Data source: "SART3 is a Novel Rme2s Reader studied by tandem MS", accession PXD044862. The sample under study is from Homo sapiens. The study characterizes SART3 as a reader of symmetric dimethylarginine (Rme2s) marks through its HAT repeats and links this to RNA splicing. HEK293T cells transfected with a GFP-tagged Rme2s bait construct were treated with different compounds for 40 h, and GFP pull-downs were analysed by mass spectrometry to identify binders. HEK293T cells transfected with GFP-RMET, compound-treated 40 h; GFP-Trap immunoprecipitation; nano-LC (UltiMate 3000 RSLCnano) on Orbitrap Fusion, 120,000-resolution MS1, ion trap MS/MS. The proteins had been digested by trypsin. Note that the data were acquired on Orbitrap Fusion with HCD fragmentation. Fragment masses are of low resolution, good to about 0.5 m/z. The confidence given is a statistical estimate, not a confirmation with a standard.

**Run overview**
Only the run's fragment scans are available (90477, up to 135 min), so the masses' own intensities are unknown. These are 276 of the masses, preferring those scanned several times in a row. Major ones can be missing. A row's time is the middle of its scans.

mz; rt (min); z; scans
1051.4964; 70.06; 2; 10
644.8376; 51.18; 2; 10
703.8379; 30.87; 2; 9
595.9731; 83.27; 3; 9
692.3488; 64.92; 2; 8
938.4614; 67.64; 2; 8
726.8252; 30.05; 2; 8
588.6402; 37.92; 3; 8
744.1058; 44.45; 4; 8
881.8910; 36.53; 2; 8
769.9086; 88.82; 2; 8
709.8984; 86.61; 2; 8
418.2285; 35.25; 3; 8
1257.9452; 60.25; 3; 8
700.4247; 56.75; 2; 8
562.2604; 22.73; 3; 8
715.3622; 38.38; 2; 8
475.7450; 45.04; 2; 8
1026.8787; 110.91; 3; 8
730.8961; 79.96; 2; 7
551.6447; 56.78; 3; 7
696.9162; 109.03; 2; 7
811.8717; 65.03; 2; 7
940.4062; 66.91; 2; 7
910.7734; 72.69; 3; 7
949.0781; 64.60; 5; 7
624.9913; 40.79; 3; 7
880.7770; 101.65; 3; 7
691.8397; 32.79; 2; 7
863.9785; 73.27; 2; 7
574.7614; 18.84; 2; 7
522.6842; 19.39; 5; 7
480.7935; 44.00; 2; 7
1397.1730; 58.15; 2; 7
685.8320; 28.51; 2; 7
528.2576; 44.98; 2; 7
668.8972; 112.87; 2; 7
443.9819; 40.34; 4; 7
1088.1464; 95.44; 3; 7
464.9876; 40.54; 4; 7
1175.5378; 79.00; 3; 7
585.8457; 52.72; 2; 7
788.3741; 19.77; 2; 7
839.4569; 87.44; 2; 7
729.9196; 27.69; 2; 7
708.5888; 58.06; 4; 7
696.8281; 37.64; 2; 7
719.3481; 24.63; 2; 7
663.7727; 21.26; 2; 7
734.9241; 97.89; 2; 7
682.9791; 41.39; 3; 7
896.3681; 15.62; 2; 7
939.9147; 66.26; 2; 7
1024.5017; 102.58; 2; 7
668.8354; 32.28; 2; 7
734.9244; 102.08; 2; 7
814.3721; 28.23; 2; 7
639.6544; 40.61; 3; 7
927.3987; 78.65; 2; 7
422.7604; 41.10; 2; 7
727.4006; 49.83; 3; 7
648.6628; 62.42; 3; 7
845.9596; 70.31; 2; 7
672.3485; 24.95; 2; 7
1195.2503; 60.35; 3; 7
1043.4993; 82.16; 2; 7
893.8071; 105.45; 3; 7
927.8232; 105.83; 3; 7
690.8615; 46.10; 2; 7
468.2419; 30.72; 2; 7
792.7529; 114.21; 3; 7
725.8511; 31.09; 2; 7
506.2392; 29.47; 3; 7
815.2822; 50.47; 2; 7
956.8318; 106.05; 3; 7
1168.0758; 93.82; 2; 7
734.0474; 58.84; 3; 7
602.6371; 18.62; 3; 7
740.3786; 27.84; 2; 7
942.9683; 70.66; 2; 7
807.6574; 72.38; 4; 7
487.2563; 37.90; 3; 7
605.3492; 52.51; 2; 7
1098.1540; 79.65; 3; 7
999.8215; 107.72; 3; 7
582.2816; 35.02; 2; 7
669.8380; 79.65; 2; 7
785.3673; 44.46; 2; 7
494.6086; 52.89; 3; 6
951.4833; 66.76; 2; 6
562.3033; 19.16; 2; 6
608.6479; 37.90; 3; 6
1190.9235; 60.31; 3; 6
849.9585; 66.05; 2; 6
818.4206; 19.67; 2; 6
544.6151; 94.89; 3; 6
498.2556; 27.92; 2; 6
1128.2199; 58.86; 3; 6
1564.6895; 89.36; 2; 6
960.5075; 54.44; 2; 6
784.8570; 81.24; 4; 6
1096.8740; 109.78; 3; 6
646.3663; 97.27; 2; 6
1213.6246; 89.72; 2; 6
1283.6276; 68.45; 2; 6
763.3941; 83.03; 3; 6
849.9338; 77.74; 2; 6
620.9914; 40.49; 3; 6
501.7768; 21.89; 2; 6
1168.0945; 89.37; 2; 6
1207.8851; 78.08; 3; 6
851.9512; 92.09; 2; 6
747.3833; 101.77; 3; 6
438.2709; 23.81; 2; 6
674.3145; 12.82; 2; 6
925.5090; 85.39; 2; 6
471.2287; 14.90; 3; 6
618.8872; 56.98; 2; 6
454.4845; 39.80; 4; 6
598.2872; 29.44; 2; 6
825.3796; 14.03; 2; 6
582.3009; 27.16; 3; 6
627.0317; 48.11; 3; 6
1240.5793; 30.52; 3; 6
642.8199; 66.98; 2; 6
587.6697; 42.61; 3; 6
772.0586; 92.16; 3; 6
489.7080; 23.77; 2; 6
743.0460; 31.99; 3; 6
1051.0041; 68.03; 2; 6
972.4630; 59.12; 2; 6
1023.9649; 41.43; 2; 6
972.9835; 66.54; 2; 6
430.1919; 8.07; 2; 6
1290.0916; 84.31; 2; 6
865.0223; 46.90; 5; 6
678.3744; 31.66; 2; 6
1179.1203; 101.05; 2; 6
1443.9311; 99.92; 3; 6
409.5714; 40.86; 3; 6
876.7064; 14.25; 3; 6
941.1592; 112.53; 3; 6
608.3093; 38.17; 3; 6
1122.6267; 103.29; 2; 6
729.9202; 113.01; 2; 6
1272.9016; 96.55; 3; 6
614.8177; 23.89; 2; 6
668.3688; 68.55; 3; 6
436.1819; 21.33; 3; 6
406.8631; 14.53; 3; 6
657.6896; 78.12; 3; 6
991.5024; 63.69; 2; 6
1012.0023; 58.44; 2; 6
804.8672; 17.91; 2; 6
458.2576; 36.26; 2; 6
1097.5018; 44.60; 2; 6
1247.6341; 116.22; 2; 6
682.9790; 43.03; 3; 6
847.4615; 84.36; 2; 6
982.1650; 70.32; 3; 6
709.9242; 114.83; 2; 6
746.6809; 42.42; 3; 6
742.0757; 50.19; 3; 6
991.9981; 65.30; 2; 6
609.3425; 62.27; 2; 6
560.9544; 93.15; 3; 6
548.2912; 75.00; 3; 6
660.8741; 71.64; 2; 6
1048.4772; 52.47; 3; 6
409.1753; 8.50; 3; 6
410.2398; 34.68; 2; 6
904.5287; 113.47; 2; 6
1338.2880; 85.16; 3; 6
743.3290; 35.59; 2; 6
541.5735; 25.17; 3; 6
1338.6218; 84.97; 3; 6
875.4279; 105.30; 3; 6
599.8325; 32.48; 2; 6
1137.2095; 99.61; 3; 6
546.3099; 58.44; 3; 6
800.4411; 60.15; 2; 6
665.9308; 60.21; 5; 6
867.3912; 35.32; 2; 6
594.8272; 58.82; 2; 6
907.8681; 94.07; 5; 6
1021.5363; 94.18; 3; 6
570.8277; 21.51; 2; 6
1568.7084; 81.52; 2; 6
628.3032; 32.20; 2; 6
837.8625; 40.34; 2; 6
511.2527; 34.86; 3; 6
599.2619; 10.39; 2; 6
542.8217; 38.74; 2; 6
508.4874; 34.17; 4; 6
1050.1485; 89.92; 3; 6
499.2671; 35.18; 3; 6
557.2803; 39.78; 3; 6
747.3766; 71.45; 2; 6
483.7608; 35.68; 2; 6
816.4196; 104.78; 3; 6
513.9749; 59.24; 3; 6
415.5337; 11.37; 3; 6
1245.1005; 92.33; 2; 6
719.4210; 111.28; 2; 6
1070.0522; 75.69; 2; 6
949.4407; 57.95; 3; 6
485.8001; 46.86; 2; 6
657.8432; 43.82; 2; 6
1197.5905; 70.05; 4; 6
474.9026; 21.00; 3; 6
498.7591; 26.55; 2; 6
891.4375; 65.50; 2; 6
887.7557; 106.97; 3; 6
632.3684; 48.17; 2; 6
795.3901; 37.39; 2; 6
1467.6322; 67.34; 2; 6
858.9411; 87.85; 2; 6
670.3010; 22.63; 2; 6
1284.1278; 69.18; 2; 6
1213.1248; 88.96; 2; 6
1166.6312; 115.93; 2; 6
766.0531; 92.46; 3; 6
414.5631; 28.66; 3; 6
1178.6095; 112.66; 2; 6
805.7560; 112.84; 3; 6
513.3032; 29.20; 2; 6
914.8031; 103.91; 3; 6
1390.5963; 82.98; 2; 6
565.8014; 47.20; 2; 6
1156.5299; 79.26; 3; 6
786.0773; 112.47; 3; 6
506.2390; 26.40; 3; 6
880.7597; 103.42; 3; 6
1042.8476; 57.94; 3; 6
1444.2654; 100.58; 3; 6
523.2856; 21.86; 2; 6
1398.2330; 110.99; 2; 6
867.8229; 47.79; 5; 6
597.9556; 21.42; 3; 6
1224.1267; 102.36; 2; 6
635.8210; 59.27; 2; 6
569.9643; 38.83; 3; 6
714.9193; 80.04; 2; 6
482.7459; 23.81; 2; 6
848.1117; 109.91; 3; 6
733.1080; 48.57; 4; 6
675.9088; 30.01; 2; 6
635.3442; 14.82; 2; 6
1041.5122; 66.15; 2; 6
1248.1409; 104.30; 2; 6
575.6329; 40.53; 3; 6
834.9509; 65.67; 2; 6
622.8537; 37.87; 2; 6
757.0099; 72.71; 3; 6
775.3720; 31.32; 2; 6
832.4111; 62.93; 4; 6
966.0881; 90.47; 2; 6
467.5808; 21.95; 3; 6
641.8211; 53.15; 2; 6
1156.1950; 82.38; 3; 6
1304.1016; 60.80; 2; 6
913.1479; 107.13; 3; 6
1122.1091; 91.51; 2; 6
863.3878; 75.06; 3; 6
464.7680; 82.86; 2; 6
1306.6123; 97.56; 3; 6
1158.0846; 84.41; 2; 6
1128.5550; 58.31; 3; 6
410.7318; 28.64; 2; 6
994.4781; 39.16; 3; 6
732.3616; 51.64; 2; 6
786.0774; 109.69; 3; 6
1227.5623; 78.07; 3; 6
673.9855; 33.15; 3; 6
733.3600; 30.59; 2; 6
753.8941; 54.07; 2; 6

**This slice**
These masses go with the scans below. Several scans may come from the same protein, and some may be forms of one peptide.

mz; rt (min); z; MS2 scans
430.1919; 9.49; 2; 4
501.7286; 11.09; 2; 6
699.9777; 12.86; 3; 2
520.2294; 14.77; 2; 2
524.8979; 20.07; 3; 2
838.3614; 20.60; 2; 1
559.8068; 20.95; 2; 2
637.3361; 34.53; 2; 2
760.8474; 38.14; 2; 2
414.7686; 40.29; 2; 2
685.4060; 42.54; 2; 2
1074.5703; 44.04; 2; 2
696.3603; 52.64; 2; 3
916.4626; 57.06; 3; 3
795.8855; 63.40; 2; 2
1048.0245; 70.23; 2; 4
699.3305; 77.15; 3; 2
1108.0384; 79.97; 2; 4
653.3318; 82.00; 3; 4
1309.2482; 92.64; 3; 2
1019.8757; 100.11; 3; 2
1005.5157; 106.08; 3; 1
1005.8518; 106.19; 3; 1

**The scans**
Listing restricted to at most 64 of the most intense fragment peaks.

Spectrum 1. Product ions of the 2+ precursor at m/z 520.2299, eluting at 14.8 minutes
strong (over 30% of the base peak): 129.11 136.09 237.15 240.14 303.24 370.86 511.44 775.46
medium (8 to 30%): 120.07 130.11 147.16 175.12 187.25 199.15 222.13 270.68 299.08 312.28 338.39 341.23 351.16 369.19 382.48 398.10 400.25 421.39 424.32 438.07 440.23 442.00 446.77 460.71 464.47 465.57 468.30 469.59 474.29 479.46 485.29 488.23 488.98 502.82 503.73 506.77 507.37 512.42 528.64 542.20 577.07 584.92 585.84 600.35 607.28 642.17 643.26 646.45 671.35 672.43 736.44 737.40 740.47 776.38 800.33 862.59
Marked peaks: 136.09: imm. Y; 175.12: y(1); 222.13: b(2)-18; 240.14: b(2); 341.23: a(3); 351.16: b(3)-18; 369.19: b(3); 440.23: b(4); 485.29: y(3); 511.44: p-18^2; 600.35: y(4); 671.35: y(5); 672.43: y(5)+i; 800.33: y(6)
Proposed peptide: [Gln->pyro-Glu]-QKEADM[Oxidation]YR (high)
Source protein: Serine/threonine-protein kinase RIO1 (RIOK1, Q9BRS2)

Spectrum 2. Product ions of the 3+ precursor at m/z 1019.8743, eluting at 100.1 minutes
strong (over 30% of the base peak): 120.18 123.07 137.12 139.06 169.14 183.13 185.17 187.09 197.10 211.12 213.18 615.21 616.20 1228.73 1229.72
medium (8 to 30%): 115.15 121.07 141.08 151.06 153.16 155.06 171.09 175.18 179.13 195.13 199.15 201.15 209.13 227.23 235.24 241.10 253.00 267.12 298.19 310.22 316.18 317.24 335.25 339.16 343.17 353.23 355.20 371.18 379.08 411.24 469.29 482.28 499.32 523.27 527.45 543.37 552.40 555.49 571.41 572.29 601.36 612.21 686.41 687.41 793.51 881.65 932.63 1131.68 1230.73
Marked peaks: nothing assigned
Proposed peptide: unidentified

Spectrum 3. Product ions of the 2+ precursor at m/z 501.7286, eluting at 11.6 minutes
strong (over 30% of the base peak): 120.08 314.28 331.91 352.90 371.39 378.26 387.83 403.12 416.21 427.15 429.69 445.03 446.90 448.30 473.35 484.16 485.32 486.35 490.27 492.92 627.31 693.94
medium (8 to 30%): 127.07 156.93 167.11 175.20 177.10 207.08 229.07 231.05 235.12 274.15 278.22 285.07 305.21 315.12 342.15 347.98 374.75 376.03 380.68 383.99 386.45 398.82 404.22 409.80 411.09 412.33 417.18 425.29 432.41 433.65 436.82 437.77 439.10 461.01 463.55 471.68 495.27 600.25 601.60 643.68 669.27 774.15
Marked peaks: 120.08: imm. F; 175.20: y(1); 229.07: b(4); 314.28: y(6)^2; 376.03: b(5); 387.83: y(7)^2; 403.12: y(4); 416.21: y(8)^2; 445.03: y(9)^2; 473.35: y(10)^2; 490.27: y(5); 492.92: p-18^2; 495.27: b(6)-18; 600.25: b(7); 627.31: y(6)
Proposed peptide: GGGGFHSGGNR (high)
Source protein: rRNA 2'-O-methyltransferase fibrillarin (FBL, P22087)

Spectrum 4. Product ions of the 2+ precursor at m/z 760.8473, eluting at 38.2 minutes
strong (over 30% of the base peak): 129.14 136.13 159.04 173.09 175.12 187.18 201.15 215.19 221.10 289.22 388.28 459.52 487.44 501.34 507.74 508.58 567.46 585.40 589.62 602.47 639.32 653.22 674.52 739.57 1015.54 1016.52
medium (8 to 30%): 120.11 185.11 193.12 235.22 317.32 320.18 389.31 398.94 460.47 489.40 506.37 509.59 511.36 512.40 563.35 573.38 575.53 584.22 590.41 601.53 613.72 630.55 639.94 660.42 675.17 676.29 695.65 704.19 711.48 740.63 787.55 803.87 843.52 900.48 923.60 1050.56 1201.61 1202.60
Marked peaks: 136.13: imm. Y; 159.04: imm. W; 175.12: y(1); 193.12: a(2); 221.10: b(2); 289.22: y(2); 320.18: b(3); 506.37: b(4); 508.58: y(10)^2; 567.46: y(5)-18; 585.40: y(5); 601.53: y(11)^2; 660.42: b(6)-18; 843.52: y(8); 900.48: y(9); 1015.54: y(10); 1016.52: y(10)+i; 1201.61: y(11)
Proposed peptide: GYVWN[Deamidated]GGSNPQANR (fairly high)
Source protein: Serine/threonine-protein kinase RIO1 (RIOK1, Q9BRS2)

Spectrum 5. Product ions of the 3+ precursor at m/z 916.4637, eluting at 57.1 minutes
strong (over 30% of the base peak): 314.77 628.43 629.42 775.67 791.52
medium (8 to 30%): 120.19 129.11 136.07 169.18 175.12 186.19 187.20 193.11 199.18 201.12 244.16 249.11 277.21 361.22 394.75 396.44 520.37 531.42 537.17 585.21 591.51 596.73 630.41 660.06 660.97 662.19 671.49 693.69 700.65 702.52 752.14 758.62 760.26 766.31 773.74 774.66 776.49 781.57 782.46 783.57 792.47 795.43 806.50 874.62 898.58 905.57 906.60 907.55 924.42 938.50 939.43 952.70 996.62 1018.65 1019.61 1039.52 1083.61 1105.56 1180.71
Marked peaks: 136.07: imm. Y; 244.16: b(2); 520.37: b(4); 591.51: b(5); 702.52: b(14)-18^2; 775.67: b(22)^3; 791.52: y(22)-18^3; 806.50: b(7); 905.57: b(8); 906.60: b(8)+i; 1018.65: b(9); 1019.61: b(9)+i
Proposed peptide: KDLYANTVLSGGTTMYPGIADRM[Oxidation]QK at M+1 (low); or KDLYANTVLSGGTTM[Oxidation]YPGIADRMQK at M+1 (very low)
Source protein: Actin, cytoplasmic 2 (ACTG1, P63261) (or a close relative)

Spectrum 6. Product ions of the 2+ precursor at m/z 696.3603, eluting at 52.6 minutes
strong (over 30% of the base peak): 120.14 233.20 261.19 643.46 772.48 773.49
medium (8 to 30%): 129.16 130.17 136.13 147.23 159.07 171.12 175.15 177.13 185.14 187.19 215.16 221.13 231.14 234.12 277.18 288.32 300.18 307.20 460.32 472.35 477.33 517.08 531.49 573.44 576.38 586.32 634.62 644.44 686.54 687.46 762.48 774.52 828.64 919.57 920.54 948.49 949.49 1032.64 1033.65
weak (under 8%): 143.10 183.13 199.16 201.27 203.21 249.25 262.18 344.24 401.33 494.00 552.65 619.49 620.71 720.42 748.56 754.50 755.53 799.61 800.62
Marked peaks: 175.15: y(1); 203.21: a(2); 231.14: b(2); 262.18: y(2); 344.24: b(3); 472.35: b(4); 920.54: y(9)
Proposed peptide: Q[Deamidated]TLQSKSSTAPSR (low)
Source protein: Ubiquitin carboxyl-terminal hydrolase 4 (USP4, Q13107), if the peptide is right

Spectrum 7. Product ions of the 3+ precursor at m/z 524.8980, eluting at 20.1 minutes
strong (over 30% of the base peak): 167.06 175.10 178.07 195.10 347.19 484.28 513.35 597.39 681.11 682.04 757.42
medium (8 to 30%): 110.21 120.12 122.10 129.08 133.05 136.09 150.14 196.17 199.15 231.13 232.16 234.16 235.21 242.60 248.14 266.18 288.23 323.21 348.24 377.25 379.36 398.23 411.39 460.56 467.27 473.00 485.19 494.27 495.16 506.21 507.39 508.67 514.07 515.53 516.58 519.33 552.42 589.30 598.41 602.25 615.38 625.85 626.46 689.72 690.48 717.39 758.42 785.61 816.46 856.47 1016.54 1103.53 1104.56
Marked peaks: 110.21: imm. H; 120.12: imm. F; 167.06: a(2); 175.10: y(1); 195.10: b(2); 323.21: b(3); 347.19: y(3); 379.36: y(6)^2; 467.27: y(4)-17 or b(12)^3; 484.28: y(4); 485.19: y(4)+i; 506.21: y(12)^3; 508.67: y(8)^2; 552.42: y(9)^2; 597.39: y(5); 598.41: y(5)+i; 625.85: y(10)^2; 689.72: y(11)^2; 717.39: b(6); 757.42: y(6); 816.46: b(7); 856.47: y(7); 1016.54: y(8); 1103.53: y(9); 1104.56: y(9)+i
Proposed peptide: GHQFSC[Carbamidomethyl]VC[Carbamidomethyl]LHGDR (high)
Source protein: ATP-dependent RNA helicase DDX1 (DDX1, Q92499)

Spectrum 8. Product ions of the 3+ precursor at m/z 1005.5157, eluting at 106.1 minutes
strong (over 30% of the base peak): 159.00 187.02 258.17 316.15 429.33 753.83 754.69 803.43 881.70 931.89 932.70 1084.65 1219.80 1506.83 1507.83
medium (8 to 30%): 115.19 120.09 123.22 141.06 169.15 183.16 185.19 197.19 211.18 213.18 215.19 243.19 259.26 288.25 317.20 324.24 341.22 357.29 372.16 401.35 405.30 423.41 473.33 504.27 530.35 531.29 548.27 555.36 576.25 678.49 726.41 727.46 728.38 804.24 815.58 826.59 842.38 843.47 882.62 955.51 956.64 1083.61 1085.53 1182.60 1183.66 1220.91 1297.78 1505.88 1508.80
Marked peaks: 211.18: b(2)-18; 357.29: y(3)-18; 405.30: b(4)-18; 423.41: b(4); 504.27: y(4); 678.49: y(18)^3; 753.83: y(13)^2; 803.43: b(15)^2; 881.70: b(8); 882.62: b(8)+i; 1183.66: y(10); 1506.83: y(13); 1507.83: y(13)+i
Proposed peptide: VEPPTVEETLADVQPLLPEEAPREEAR (low)
Source protein: Fibrous sheath CABYR-binding protein (FSCB, Q5H9T9), if the peptide is right

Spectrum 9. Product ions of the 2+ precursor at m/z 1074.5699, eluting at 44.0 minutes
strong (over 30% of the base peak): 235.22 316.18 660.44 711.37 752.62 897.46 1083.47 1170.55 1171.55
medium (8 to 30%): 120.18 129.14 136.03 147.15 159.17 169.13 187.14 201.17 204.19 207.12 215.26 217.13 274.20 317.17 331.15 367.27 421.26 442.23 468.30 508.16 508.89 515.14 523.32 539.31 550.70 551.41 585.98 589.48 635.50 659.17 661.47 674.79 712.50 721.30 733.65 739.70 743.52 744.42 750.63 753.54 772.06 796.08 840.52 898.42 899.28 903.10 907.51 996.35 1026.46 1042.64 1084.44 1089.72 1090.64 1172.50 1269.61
Marked peaks: nothing assigned
Proposed peptide: none found

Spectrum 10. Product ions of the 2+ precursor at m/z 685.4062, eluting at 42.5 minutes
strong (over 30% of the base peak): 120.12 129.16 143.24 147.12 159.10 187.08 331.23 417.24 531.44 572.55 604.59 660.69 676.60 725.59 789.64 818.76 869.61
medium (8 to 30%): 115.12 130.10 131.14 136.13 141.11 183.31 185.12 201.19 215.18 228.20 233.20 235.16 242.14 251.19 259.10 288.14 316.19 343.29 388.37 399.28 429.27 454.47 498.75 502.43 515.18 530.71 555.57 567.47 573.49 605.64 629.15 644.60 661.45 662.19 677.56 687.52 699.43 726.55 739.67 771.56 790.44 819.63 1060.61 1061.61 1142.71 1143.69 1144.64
Marked peaks: 129.16: y(1)-18; 147.12: y(1); 228.20: b(2); 331.23: y(3); 343.29: b(3); 676.60: p-18^2; 869.61: y(8); 1142.71: y(11)
Proposed peptide: KVN[Deamidated]GTAIIQLPSK (medium)
Source protein: Large ribosomal subunit protein uL2m (MRPL2, Q5T653), if the peptide is right

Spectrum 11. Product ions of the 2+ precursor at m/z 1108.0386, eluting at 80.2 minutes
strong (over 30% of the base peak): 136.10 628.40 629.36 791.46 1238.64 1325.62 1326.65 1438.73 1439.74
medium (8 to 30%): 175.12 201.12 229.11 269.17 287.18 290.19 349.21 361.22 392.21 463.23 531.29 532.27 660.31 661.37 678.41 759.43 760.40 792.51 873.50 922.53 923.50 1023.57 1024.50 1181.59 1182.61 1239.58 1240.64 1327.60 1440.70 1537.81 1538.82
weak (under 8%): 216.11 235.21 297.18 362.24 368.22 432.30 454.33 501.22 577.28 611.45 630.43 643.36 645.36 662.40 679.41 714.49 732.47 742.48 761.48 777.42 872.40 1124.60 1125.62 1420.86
Marked peaks: 136.10: imm. Y; 175.12: y(1); 201.12: a(2); 229.11: b(2); 290.19: y(2); 361.22: y(3); 362.24: y(3)+i; 392.21: b(3); 463.23: b(4); 531.29: y(5); 577.28: b(5); 628.40: y(6); 629.36: y(6)+i; 660.31: b(6)-18; 678.41: b(6); 679.41: b(6)+i; 759.43: b(7)-18; 760.40: b(7)-17; 761.48: b(7)-17+i; 777.42: b(7); 791.46: y(7); 792.51: y(7)+i; 872.40: b(8)-18; 873.50: b(8)-17; 922.53: y(8); 1023.57: y(9); 1024.50: y(9)+i; 1124.60: y(10); 1125.62: y(10)+i; 1181.59: y(11); 1182.61: y(11)+i; 1238.64: y(12); 1239.58: y(12)+i; 1325.62: y(13); 1326.65: y(13)+i; 1420.86: y(14)-18; 1438.73: y(14); 1439.74: y(14)+i; 1537.81: y(15); 1538.82: y(15)+i
Proposed peptide: DLYANTVLSGGTTMYPGIADR (high)
Source protein: Actin, cytoplasmic 2 (ACTG1, P63261) (or a close relative)

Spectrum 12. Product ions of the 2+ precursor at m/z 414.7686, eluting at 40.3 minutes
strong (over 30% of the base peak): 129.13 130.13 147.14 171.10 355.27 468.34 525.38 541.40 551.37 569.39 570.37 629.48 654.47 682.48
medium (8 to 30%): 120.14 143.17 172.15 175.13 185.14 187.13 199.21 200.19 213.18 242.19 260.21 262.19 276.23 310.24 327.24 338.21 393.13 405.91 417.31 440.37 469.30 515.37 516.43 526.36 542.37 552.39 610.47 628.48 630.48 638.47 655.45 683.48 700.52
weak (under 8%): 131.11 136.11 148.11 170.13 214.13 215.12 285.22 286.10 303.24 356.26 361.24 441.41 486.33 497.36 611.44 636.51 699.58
Marked peaks: 129.13: y(1)-18; 147.14: y(1); 242.19: y(2)-18; 260.21: y(2); 285.22: a(3); 405.91: p-18^2; 516.43: y(4); 551.37: b(5)-18; 569.39: b(5); 570.37: b(5)+i; 629.48: y(5); 630.48: y(5)+i; 682.48: b(6); 700.52: y(6)
Proposed peptide: QALKQIK (low); or QALKQLK (low)
Source protein: Dimethylglycine dehydrogenase, mitochondrial (DMGDH, Q9UI17) (or a close relative)

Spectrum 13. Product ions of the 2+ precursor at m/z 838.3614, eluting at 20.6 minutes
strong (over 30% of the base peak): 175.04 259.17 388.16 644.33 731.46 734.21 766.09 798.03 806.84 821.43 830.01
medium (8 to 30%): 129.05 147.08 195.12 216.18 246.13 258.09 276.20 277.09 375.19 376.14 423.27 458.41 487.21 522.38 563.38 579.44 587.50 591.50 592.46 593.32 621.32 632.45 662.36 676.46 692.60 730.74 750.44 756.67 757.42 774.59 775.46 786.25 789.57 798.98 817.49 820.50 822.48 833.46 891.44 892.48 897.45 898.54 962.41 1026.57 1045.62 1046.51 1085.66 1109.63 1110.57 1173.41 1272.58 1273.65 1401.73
Marked peaks: 175.04: y(1); 258.09: b(2)-18; 259.17: b(2)-17; 276.20: b(2); 388.16: b(3)-17; 563.38: y(4); 676.46: y(5); 891.44: y(7); 892.48: y(7)+i; 1085.66: y(9); 1273.65: b(11)
Proposed peptide: M[Oxidation]QEGEGHSQLC[Carbamidomethyl]LDR (high)
Source protein: General transcription factor 3C polypeptide 2 (GTF3C2, Q8WUA4)

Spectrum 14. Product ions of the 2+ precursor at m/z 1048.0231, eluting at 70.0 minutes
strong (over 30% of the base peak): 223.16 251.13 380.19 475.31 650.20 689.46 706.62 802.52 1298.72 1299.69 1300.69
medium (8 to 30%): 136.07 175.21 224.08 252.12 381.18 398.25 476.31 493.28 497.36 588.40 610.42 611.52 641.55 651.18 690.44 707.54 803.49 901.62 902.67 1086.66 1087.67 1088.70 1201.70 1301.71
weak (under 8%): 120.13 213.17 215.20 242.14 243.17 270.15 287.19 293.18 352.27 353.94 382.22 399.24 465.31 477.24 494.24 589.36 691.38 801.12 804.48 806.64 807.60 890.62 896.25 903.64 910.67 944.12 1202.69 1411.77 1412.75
Marked peaks: nothing assigned
Proposed peptide: not identified

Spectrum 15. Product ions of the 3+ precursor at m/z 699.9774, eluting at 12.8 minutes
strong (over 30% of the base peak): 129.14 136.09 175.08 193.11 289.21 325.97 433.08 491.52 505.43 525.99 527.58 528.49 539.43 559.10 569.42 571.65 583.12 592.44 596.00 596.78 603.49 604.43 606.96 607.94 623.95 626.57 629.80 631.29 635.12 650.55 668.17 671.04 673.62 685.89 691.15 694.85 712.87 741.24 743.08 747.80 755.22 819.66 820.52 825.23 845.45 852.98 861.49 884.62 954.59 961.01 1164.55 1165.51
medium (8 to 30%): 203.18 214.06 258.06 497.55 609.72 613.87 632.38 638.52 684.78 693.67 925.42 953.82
Marked peaks: 129.14: y(1)-18; 491.52: b(12)^2; 668.17: y(12)^2 or b(16)^2; 820.52: y(7)
Proposed peptide: QAPGPGAAGGC[Carbamidomethyl]GPEAGGC[Carbamidomethyl]RENK (low)
Source protein: Protein TOPAZ1 (TOPAZ1, Q8N9V7), if the peptide is right

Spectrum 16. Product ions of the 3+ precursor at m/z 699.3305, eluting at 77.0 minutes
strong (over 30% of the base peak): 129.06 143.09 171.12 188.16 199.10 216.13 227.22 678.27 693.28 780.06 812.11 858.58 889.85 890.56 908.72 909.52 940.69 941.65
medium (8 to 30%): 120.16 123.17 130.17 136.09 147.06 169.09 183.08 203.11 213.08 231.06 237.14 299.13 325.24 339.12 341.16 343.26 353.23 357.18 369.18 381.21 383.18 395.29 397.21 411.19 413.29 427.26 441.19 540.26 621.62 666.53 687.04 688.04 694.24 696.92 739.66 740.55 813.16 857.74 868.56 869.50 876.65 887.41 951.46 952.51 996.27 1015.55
Marked peaks: nothing assigned
Proposed peptide: no reliable match

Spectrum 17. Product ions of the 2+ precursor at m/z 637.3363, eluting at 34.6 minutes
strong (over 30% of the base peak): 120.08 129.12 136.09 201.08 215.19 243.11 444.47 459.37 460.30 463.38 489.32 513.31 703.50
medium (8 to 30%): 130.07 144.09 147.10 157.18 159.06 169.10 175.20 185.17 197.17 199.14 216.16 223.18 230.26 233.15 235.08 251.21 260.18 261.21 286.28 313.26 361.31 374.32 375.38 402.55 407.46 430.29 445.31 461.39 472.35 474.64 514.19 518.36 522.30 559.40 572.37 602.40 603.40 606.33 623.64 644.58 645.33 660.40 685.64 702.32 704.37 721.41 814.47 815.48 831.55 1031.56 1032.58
Marked peaks: 129.12: y(1)-18; 147.10: y(1); 215.19: a(2); 243.11: b(2); 260.18: y(2); 286.28: a(3); 374.32: y(3); 489.32: y(4); 602.40: y(5); 703.50: y(6); 704.37: y(6)+i; 814.47: y(7)-17; 831.55: y(7); 1031.56: y(9); 1032.58: y(9)+i
Proposed peptide: ELAEQTLN[Deamidated]NIK (low); or ELAEQTLNN[Deamidated]IK (very low)
Source protein: ATP-dependent RNA helicase DDX1 (DDX1, Q92499)

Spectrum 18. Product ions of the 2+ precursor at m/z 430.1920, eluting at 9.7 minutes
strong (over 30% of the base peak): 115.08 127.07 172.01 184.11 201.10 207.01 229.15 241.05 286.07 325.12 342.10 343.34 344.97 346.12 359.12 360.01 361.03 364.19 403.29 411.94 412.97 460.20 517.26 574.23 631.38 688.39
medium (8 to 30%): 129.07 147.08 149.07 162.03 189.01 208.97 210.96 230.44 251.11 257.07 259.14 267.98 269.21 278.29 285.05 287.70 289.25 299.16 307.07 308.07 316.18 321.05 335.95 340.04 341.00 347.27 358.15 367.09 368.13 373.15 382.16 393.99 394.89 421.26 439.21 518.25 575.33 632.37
Marked peaks: 115.08: b(2); 172.01: b(3); 210.96: b(4)-18; 229.15: b(4); 259.14: y(7)^2; 267.98: b(5)-18; 286.07: b(5); 287.70: y(8)^2; 289.25: y(3); 316.18: y(9)^2; 343.34: b(6); 344.97: y(10)^2; 373.15: y(11)^2; 382.16: b(7)-18; 403.29: y(5); 421.26: p-18^2; 439.21: b(8)-18; 460.20: y(6); 517.26: y(7); 518.25: y(7)+i; 574.23: y(8); 575.33: y(8)+i; 631.38: y(9); 632.37: y(9)+i; 688.39: y(10)
Proposed peptide: GGGGGGGGGGGGR (high)
Source protein: rRNA 2'-O-methyltransferase fibrillarin (FBL, P22087) (or a close relative)

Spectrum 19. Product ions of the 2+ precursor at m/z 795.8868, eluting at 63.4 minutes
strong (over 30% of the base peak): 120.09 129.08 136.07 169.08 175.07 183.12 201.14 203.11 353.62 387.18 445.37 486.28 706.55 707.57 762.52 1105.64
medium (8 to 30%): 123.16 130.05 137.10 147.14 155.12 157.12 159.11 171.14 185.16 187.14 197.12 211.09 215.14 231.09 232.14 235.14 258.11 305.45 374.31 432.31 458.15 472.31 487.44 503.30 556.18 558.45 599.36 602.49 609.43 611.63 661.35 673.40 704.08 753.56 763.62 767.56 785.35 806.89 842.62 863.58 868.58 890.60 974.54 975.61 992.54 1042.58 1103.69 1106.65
Marked peaks: 175.07: y(1); 215.14: y(2)-17; 231.09: a(2); 387.18: b(3); 432.31: y(4); 486.28: b(4); 487.44: b(4)+i; 503.30: y(5); 599.36: b(5); 602.49: y(6); 762.52: y(7); 763.62: y(7)+i; 863.58: y(8); 974.54: y(9)-18; 992.54: y(9); 1105.64: y(10); 1106.65: y(10)+i
Proposed peptide: [Gln->pyro-Glu]-QM[Oxidation]QVLETC[Carbamidomethyl]VATVGR (high)
Source protein: Large ribosomal subunit protein uL2m (MRPL2, Q5T653)

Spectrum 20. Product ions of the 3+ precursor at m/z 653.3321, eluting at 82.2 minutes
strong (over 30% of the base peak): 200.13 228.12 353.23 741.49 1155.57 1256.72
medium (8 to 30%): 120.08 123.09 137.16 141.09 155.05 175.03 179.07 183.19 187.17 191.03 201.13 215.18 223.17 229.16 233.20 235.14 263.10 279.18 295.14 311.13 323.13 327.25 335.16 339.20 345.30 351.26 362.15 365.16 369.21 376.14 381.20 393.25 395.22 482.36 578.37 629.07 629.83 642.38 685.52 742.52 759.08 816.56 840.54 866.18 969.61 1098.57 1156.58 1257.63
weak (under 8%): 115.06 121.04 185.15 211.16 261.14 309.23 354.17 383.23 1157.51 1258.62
Marked peaks: 120.08: imm. F; 200.13: a(2); 211.16: b(2)-17; 228.12: b(2); 309.23: b(3)-18; 327.25: b(3); 345.30: y(3); 482.36: y(4); 578.37: y(10)^2; 629.07: y(11)^2; 642.38: y(5); 685.52: y(12)^2 or b(6)-17; 741.49: y(6); 742.52: y(6)+i; 759.08: y(13)^2; 816.56: y(14)^2; 840.54: y(7); 866.18: y(15)^2; 969.61: y(8); 1098.57: y(9); 1155.57: y(10); 1156.58: y(10)+i; 1256.72: y(11); 1257.63: y(11)+i
Proposed peptide: NLVDFLTGEEVVC[Carbamidomethyl]HVAR (high)
Source protein: Large ribosomal subunit protein mL44 (MRPL44, Q9H9J2)

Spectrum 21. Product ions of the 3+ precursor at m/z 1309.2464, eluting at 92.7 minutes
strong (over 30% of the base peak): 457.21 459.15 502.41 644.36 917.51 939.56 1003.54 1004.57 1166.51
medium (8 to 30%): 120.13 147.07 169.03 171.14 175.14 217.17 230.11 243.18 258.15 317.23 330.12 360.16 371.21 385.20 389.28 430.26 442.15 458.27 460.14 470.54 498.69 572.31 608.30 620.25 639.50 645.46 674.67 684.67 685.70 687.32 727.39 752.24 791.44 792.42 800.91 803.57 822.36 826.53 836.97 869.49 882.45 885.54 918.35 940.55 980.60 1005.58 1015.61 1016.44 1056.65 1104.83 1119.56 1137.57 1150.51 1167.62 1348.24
Marked peaks: 120.13: imm. F; 147.07: y(1); 243.18: y(2)-17; 317.23: y(3); 330.12: b(3); 442.15: b(4)-17; 459.15: b(4); 502.41: y(9)^2; 572.31: b(5); 644.36: y(6); 645.46: y(6)+i; 791.44: y(7); 1003.54: y(9); 1004.57: y(9)+i; 1137.57: b(20)^2; 1166.51: y(10); 1167.62: y(10)+i
Proposed peptide: SNQELSEQGTSFSQTC[Carbamidomethyl]LTQFLEDEYPDM[Oxidation]PTEGIK (fairly high)
Source protein: Large ribosomal subunit protein mL44 (MRPL44, Q9H9J2)

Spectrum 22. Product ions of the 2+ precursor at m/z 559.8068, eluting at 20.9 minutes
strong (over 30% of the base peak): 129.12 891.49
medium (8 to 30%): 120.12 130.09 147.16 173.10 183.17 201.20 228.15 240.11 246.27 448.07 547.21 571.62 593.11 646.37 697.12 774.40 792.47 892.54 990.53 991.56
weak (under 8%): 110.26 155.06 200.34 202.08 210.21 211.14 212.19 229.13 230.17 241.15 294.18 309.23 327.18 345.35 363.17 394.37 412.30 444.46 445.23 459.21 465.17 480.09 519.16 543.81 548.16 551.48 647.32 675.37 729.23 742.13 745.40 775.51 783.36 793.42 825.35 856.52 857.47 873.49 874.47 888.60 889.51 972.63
Marked peaks: 129.12: y(1)-18; 147.16: y(1); 200.34: a(2); 210.21: b(2)-18; 228.15: b(2); 363.17: y(3); 547.21: y(5); 548.16: y(5)+i; 675.37: y(6); 873.49: y(8)-18; 891.49: y(8); 892.54: y(8)+i; 990.53: y(9); 991.56: y(9)+i
Proposed peptide: KVDTKPSSEK (high)
Source protein: Transmembrane protein 131-like (TMEM131L, A2VDJ0)

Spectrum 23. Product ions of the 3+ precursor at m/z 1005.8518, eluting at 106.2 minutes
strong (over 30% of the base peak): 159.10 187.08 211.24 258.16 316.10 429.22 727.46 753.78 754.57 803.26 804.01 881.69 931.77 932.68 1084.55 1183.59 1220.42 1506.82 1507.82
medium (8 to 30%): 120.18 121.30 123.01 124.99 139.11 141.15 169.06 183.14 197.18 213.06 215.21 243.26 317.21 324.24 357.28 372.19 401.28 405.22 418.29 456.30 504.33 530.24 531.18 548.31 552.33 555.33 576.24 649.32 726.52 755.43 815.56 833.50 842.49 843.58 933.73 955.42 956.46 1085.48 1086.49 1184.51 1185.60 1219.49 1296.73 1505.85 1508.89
Marked peaks: 211.24: b(2)-18; 357.28: y(3)-18; 405.22: b(4)-18; 504.33: y(4); 753.78: y(13)^2; 803.26: b(15)^2; 881.69: b(8); 1183.59: y(10); 1184.51: y(10)+i; 1296.73: y(11); 1506.82: y(13); 1507.82: y(13)+i
Proposed peptide: VEPPTVEETLADVQPLLPEEAPREEAR at M+1 (low)
Source protein: Fibrous sheath CABYR-binding protein (FSCB, Q5H9T9), if the peptide is right

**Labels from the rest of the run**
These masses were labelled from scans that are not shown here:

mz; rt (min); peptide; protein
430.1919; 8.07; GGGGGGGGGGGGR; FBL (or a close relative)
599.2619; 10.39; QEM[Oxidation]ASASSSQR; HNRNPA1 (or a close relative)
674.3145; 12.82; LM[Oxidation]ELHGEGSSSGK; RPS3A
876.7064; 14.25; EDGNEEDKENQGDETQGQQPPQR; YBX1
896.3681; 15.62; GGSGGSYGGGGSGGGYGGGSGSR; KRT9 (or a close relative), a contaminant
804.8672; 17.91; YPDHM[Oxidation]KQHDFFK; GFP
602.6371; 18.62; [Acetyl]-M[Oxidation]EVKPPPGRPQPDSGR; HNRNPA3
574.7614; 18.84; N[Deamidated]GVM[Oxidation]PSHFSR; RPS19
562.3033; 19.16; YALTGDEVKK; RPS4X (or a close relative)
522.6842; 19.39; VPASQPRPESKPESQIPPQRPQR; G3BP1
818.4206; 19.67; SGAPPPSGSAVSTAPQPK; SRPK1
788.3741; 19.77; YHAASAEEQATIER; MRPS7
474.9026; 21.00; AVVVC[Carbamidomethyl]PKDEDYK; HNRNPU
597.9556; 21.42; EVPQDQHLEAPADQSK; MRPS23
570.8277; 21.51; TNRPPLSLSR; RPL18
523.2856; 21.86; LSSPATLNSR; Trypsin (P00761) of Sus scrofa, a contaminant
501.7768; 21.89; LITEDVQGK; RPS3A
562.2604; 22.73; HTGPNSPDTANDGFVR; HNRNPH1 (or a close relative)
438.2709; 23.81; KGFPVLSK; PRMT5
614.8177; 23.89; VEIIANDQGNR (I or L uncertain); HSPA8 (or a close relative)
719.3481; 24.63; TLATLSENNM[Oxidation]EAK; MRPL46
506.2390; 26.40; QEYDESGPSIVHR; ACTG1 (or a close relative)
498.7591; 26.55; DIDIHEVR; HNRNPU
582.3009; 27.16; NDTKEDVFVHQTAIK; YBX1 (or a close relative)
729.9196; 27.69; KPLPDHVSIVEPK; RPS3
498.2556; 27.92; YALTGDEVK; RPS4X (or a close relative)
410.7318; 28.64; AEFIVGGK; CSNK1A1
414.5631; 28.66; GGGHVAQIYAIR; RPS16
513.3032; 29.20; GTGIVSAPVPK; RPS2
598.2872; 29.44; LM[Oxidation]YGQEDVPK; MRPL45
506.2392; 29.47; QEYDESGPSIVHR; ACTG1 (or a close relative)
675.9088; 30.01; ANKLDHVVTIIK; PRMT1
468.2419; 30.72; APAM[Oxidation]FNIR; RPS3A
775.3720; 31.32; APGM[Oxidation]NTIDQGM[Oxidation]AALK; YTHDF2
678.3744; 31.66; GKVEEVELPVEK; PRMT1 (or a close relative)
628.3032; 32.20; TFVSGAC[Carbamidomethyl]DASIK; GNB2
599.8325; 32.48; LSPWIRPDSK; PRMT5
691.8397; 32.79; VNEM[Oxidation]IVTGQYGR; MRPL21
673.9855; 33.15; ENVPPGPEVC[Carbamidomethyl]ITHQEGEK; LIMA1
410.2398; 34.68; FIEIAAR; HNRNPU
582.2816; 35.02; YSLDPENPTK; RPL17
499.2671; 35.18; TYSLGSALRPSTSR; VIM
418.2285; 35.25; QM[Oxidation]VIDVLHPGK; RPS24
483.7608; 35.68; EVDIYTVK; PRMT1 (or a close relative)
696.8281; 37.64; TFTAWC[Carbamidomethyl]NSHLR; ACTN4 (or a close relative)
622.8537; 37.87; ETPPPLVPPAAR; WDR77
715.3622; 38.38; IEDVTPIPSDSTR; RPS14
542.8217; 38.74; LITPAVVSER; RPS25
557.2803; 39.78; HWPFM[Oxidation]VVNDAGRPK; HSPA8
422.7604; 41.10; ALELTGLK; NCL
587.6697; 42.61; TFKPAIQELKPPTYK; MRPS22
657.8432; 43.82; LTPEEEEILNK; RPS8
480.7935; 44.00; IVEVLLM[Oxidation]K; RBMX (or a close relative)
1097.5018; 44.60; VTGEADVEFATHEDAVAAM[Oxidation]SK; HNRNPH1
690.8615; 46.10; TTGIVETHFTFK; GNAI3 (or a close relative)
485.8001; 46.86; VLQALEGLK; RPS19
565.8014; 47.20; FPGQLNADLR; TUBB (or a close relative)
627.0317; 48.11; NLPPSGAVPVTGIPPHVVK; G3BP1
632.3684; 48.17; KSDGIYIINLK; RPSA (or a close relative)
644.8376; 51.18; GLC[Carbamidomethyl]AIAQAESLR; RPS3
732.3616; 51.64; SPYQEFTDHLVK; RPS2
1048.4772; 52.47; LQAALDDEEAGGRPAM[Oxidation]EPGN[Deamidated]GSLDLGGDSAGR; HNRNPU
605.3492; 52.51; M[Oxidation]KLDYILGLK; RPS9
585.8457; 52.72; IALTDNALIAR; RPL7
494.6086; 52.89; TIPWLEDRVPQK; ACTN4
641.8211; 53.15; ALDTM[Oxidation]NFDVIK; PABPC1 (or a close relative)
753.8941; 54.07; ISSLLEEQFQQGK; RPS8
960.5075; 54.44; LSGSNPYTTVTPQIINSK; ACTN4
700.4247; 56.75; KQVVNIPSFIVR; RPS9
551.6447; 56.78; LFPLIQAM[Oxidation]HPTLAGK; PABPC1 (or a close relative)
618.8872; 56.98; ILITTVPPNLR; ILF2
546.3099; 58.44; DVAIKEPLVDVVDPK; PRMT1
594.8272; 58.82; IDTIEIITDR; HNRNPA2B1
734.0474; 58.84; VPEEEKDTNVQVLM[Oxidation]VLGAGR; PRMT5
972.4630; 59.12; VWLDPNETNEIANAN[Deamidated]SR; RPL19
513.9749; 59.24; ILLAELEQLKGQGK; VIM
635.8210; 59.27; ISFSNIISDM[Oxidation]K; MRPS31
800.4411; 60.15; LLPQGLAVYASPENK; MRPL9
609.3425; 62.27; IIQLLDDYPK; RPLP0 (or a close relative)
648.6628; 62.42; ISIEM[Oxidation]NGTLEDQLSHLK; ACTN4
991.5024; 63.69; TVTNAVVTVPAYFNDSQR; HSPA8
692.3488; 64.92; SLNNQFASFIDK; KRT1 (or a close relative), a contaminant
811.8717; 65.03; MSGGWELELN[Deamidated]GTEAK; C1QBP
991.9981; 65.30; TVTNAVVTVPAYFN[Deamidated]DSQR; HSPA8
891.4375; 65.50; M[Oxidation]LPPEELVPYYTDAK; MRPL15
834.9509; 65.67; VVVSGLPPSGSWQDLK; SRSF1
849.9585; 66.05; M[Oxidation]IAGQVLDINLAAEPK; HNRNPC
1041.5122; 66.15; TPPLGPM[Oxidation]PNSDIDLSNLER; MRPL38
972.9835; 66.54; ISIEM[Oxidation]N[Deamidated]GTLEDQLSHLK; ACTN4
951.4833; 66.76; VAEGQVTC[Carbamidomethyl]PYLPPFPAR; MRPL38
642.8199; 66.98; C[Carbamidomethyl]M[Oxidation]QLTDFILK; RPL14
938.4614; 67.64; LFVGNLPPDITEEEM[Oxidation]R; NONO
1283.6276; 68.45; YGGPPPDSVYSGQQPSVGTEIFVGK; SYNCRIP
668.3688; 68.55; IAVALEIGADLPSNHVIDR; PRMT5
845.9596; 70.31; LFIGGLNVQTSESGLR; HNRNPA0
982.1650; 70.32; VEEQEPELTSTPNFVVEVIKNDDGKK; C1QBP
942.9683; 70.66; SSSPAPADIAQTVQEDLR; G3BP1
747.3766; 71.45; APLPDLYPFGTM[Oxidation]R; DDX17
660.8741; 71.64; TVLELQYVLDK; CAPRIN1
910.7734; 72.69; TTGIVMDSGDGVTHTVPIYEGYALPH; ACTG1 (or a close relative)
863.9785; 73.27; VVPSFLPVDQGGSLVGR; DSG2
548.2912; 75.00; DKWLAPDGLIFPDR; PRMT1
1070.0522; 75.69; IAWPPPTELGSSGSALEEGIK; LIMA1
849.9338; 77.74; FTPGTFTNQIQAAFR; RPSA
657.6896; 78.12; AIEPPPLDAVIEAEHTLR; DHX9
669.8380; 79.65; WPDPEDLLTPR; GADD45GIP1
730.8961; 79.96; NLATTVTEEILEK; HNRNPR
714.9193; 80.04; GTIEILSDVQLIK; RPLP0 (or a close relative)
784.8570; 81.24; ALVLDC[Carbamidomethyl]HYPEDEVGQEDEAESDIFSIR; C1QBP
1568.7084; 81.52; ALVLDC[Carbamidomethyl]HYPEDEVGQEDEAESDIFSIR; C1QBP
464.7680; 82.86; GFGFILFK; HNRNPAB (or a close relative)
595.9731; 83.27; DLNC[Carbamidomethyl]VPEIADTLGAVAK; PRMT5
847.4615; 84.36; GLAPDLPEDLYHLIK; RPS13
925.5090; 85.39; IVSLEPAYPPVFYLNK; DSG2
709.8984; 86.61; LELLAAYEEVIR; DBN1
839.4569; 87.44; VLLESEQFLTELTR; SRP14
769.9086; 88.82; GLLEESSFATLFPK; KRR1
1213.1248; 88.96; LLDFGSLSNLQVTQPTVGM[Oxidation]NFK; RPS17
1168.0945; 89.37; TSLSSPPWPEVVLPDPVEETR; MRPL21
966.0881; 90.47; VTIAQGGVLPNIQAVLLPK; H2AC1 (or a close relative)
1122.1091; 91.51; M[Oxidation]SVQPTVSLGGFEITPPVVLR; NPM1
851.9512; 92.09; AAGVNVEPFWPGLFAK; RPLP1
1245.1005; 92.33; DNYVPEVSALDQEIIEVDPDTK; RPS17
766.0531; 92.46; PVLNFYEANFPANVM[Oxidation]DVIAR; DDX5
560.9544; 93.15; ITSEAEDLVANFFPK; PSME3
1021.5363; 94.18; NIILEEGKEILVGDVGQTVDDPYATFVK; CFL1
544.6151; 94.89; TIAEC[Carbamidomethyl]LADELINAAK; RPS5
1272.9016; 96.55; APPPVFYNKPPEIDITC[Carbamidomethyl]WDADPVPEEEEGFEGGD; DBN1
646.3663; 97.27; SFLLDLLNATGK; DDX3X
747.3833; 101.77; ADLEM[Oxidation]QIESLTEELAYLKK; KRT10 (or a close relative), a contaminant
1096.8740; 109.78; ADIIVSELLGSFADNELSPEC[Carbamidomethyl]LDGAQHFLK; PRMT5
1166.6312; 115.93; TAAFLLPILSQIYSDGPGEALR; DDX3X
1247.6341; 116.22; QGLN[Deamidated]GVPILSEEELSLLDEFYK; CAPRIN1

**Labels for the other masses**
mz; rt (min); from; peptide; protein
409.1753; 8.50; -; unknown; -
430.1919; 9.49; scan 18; GGGGGGGGGGGGR; FBL (or a close relative)
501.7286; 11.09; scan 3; GGGGFHSGGNR; FBL
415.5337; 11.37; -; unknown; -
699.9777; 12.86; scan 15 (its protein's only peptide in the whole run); QAPGPGAAGGC[Carbamidomethyl]GPEAGGC[Carbamidomethyl]RENK (uncertain); TOPAZ1, if the peptide is right (rests on one peptide)
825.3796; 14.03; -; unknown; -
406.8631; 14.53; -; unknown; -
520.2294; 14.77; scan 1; [Gln->pyro-Glu]-QKEADM[Oxidation]YR; RIOK1
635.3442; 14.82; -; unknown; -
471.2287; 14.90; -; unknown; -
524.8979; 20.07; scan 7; GHQFSC[Carbamidomethyl]VC[Carbamidomethyl]LHGDR; DDX1
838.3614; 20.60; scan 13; M[Oxidation]QEGEGHSQLC[Carbamidomethyl]LDR; GTF3C2
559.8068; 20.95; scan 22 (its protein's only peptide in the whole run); KVDTKPSSEK; TMEM131L (rests on one peptide)
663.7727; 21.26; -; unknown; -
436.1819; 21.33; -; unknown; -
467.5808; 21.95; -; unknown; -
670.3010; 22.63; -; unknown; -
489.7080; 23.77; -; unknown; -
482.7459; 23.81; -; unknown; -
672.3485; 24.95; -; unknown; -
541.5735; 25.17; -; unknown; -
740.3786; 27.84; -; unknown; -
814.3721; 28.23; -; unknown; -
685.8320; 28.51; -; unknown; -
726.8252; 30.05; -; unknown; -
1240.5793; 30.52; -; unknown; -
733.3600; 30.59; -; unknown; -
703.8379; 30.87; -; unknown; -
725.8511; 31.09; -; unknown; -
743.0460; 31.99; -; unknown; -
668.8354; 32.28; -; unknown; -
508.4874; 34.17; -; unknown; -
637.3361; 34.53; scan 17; ELAEQTLN[Deamidated]NIK (site uncertain); DDX1
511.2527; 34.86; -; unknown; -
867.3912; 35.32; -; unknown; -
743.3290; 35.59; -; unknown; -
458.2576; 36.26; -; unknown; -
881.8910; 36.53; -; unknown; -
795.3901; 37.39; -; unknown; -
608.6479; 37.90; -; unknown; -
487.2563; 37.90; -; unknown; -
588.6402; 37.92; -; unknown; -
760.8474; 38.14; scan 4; GYVWN[Deamidated]GGSNPQANR; RIOK1
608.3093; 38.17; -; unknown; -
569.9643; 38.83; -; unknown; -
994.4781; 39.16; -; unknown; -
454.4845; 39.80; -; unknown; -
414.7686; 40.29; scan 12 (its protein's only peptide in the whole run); QALKQIK (I or L uncertain); DMGDH (or a close relative) (rests on one peptide)
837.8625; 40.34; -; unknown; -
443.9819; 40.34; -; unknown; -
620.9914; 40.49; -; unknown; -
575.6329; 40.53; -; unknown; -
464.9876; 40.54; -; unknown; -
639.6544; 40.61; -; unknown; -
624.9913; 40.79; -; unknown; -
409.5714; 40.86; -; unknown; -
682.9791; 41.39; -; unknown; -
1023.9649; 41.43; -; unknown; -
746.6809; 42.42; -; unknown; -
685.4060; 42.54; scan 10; KVN[Deamidated]GTAIIQLPSK (uncertain); MRPL2, if the peptide is right
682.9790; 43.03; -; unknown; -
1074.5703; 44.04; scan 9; unknown; -
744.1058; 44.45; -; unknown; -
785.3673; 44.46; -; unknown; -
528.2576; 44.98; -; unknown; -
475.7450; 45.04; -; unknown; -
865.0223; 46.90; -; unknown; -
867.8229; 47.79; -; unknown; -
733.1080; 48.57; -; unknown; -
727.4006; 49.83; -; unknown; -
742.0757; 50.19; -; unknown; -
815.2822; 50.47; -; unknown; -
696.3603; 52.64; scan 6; Q[Deamidated]TLQSKSSTAPSR (uncertain); USP4, if the peptide is right
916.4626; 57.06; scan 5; KDLYANTVLSGGTTMYPGIADRM[Oxidation]QK at M+1 (site uncertain); ACTG1 (or a close relative)
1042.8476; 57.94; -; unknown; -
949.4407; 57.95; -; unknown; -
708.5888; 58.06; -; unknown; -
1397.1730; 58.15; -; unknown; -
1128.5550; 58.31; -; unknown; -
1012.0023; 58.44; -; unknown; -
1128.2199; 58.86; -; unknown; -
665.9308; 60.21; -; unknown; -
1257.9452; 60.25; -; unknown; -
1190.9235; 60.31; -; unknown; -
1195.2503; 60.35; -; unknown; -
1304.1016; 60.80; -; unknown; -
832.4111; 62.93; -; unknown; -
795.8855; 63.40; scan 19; [Gln->pyro-Glu]-QM[Oxidation]QVLETC[Carbamidomethyl]VATVGR; MRPL2
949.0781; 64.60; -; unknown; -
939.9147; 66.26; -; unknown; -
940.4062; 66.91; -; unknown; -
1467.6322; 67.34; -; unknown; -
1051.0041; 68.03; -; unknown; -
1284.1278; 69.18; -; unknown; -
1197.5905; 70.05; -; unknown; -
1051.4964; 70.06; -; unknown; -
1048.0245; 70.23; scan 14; unknown; -
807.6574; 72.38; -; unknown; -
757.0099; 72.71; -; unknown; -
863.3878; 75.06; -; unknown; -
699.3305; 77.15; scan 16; unknown; -
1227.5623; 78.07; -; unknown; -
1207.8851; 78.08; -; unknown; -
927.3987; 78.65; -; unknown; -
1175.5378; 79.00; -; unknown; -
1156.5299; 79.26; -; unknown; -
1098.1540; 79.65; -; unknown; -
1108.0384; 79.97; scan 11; DLYANTVLSGGTTMYPGIADR; ACTG1 (or a close relative)
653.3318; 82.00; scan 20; NLVDFLTGEEVVC[Carbamidomethyl]HVAR; MRPL44
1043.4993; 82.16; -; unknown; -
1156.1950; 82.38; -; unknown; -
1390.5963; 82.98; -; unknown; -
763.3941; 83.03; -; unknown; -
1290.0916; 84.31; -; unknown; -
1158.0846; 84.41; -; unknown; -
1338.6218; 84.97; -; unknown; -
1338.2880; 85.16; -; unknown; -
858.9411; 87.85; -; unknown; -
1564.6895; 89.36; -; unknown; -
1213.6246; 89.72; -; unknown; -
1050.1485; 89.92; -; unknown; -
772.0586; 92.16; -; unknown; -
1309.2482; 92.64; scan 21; SNQELSEQGTSFSQTC[Carbamidomethyl]LTQFLEDEYPDM[Oxidation]PTEGIK; MRPL44
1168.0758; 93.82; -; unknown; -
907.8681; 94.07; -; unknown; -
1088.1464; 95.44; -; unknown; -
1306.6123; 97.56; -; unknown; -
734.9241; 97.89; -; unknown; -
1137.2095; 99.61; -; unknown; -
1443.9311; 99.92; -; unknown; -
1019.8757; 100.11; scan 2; unknown; -
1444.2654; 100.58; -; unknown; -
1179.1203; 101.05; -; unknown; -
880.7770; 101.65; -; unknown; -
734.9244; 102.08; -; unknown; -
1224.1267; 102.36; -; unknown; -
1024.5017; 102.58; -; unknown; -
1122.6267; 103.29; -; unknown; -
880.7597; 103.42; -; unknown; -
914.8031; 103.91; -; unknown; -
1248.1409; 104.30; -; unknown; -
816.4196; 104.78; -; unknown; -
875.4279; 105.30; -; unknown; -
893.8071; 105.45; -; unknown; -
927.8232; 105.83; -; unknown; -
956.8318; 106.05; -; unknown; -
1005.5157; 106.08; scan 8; VEPPTVEETLADVQPLLPEEAPREEAR (uncertain); FSCB, if the peptide is right
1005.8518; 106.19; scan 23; VEPPTVEETLADVQPLLPEEAPREEAR at M+1 (only a guess); FSCB, if the peptide is right
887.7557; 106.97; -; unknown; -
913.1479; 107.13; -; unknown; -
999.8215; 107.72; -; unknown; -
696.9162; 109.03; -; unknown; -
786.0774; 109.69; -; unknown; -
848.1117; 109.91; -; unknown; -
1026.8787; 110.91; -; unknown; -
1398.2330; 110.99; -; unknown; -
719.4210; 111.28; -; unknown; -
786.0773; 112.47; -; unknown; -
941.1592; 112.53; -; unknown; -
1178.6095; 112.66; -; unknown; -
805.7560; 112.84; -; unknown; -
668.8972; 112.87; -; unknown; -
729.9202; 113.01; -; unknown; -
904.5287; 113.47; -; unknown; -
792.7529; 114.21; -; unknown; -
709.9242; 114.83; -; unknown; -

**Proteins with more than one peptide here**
- Scans 1 and 4: 2 peptides of Serine/threonine-protein kinase RIO1 (RIOK1, Q9BRS2). These scans cover residues 82-95 and 141-148 of its 568 residues.
- Scans 3 and 18: 2 peptides of rRNA 2'-O-methyltransferase fibrillarin (FBL, P22087). These scans cover residues 47-70 of its 321 residues. 1 of the peptides could also come from a close relative.
- Scans 5 and 11: 2 peptides of Actin, cytoplasmic 2 (ACTG1, P63261). These scans cover residues 291-315 of its 375 residues. Each could also come from a close relative.
- Scans 7 and 17: 2 peptides of ATP-dependent RNA helicase DDX1 (DDX1, Q92499). These scans cover residues 297-307 and 537-549 of its 740 residues.
- Scans 20 and 21: 2 peptides of Large ribosomal subunit protein mL44 (MRPL44, Q9H9J2). These scans cover residues 121-171 of its 332 residues.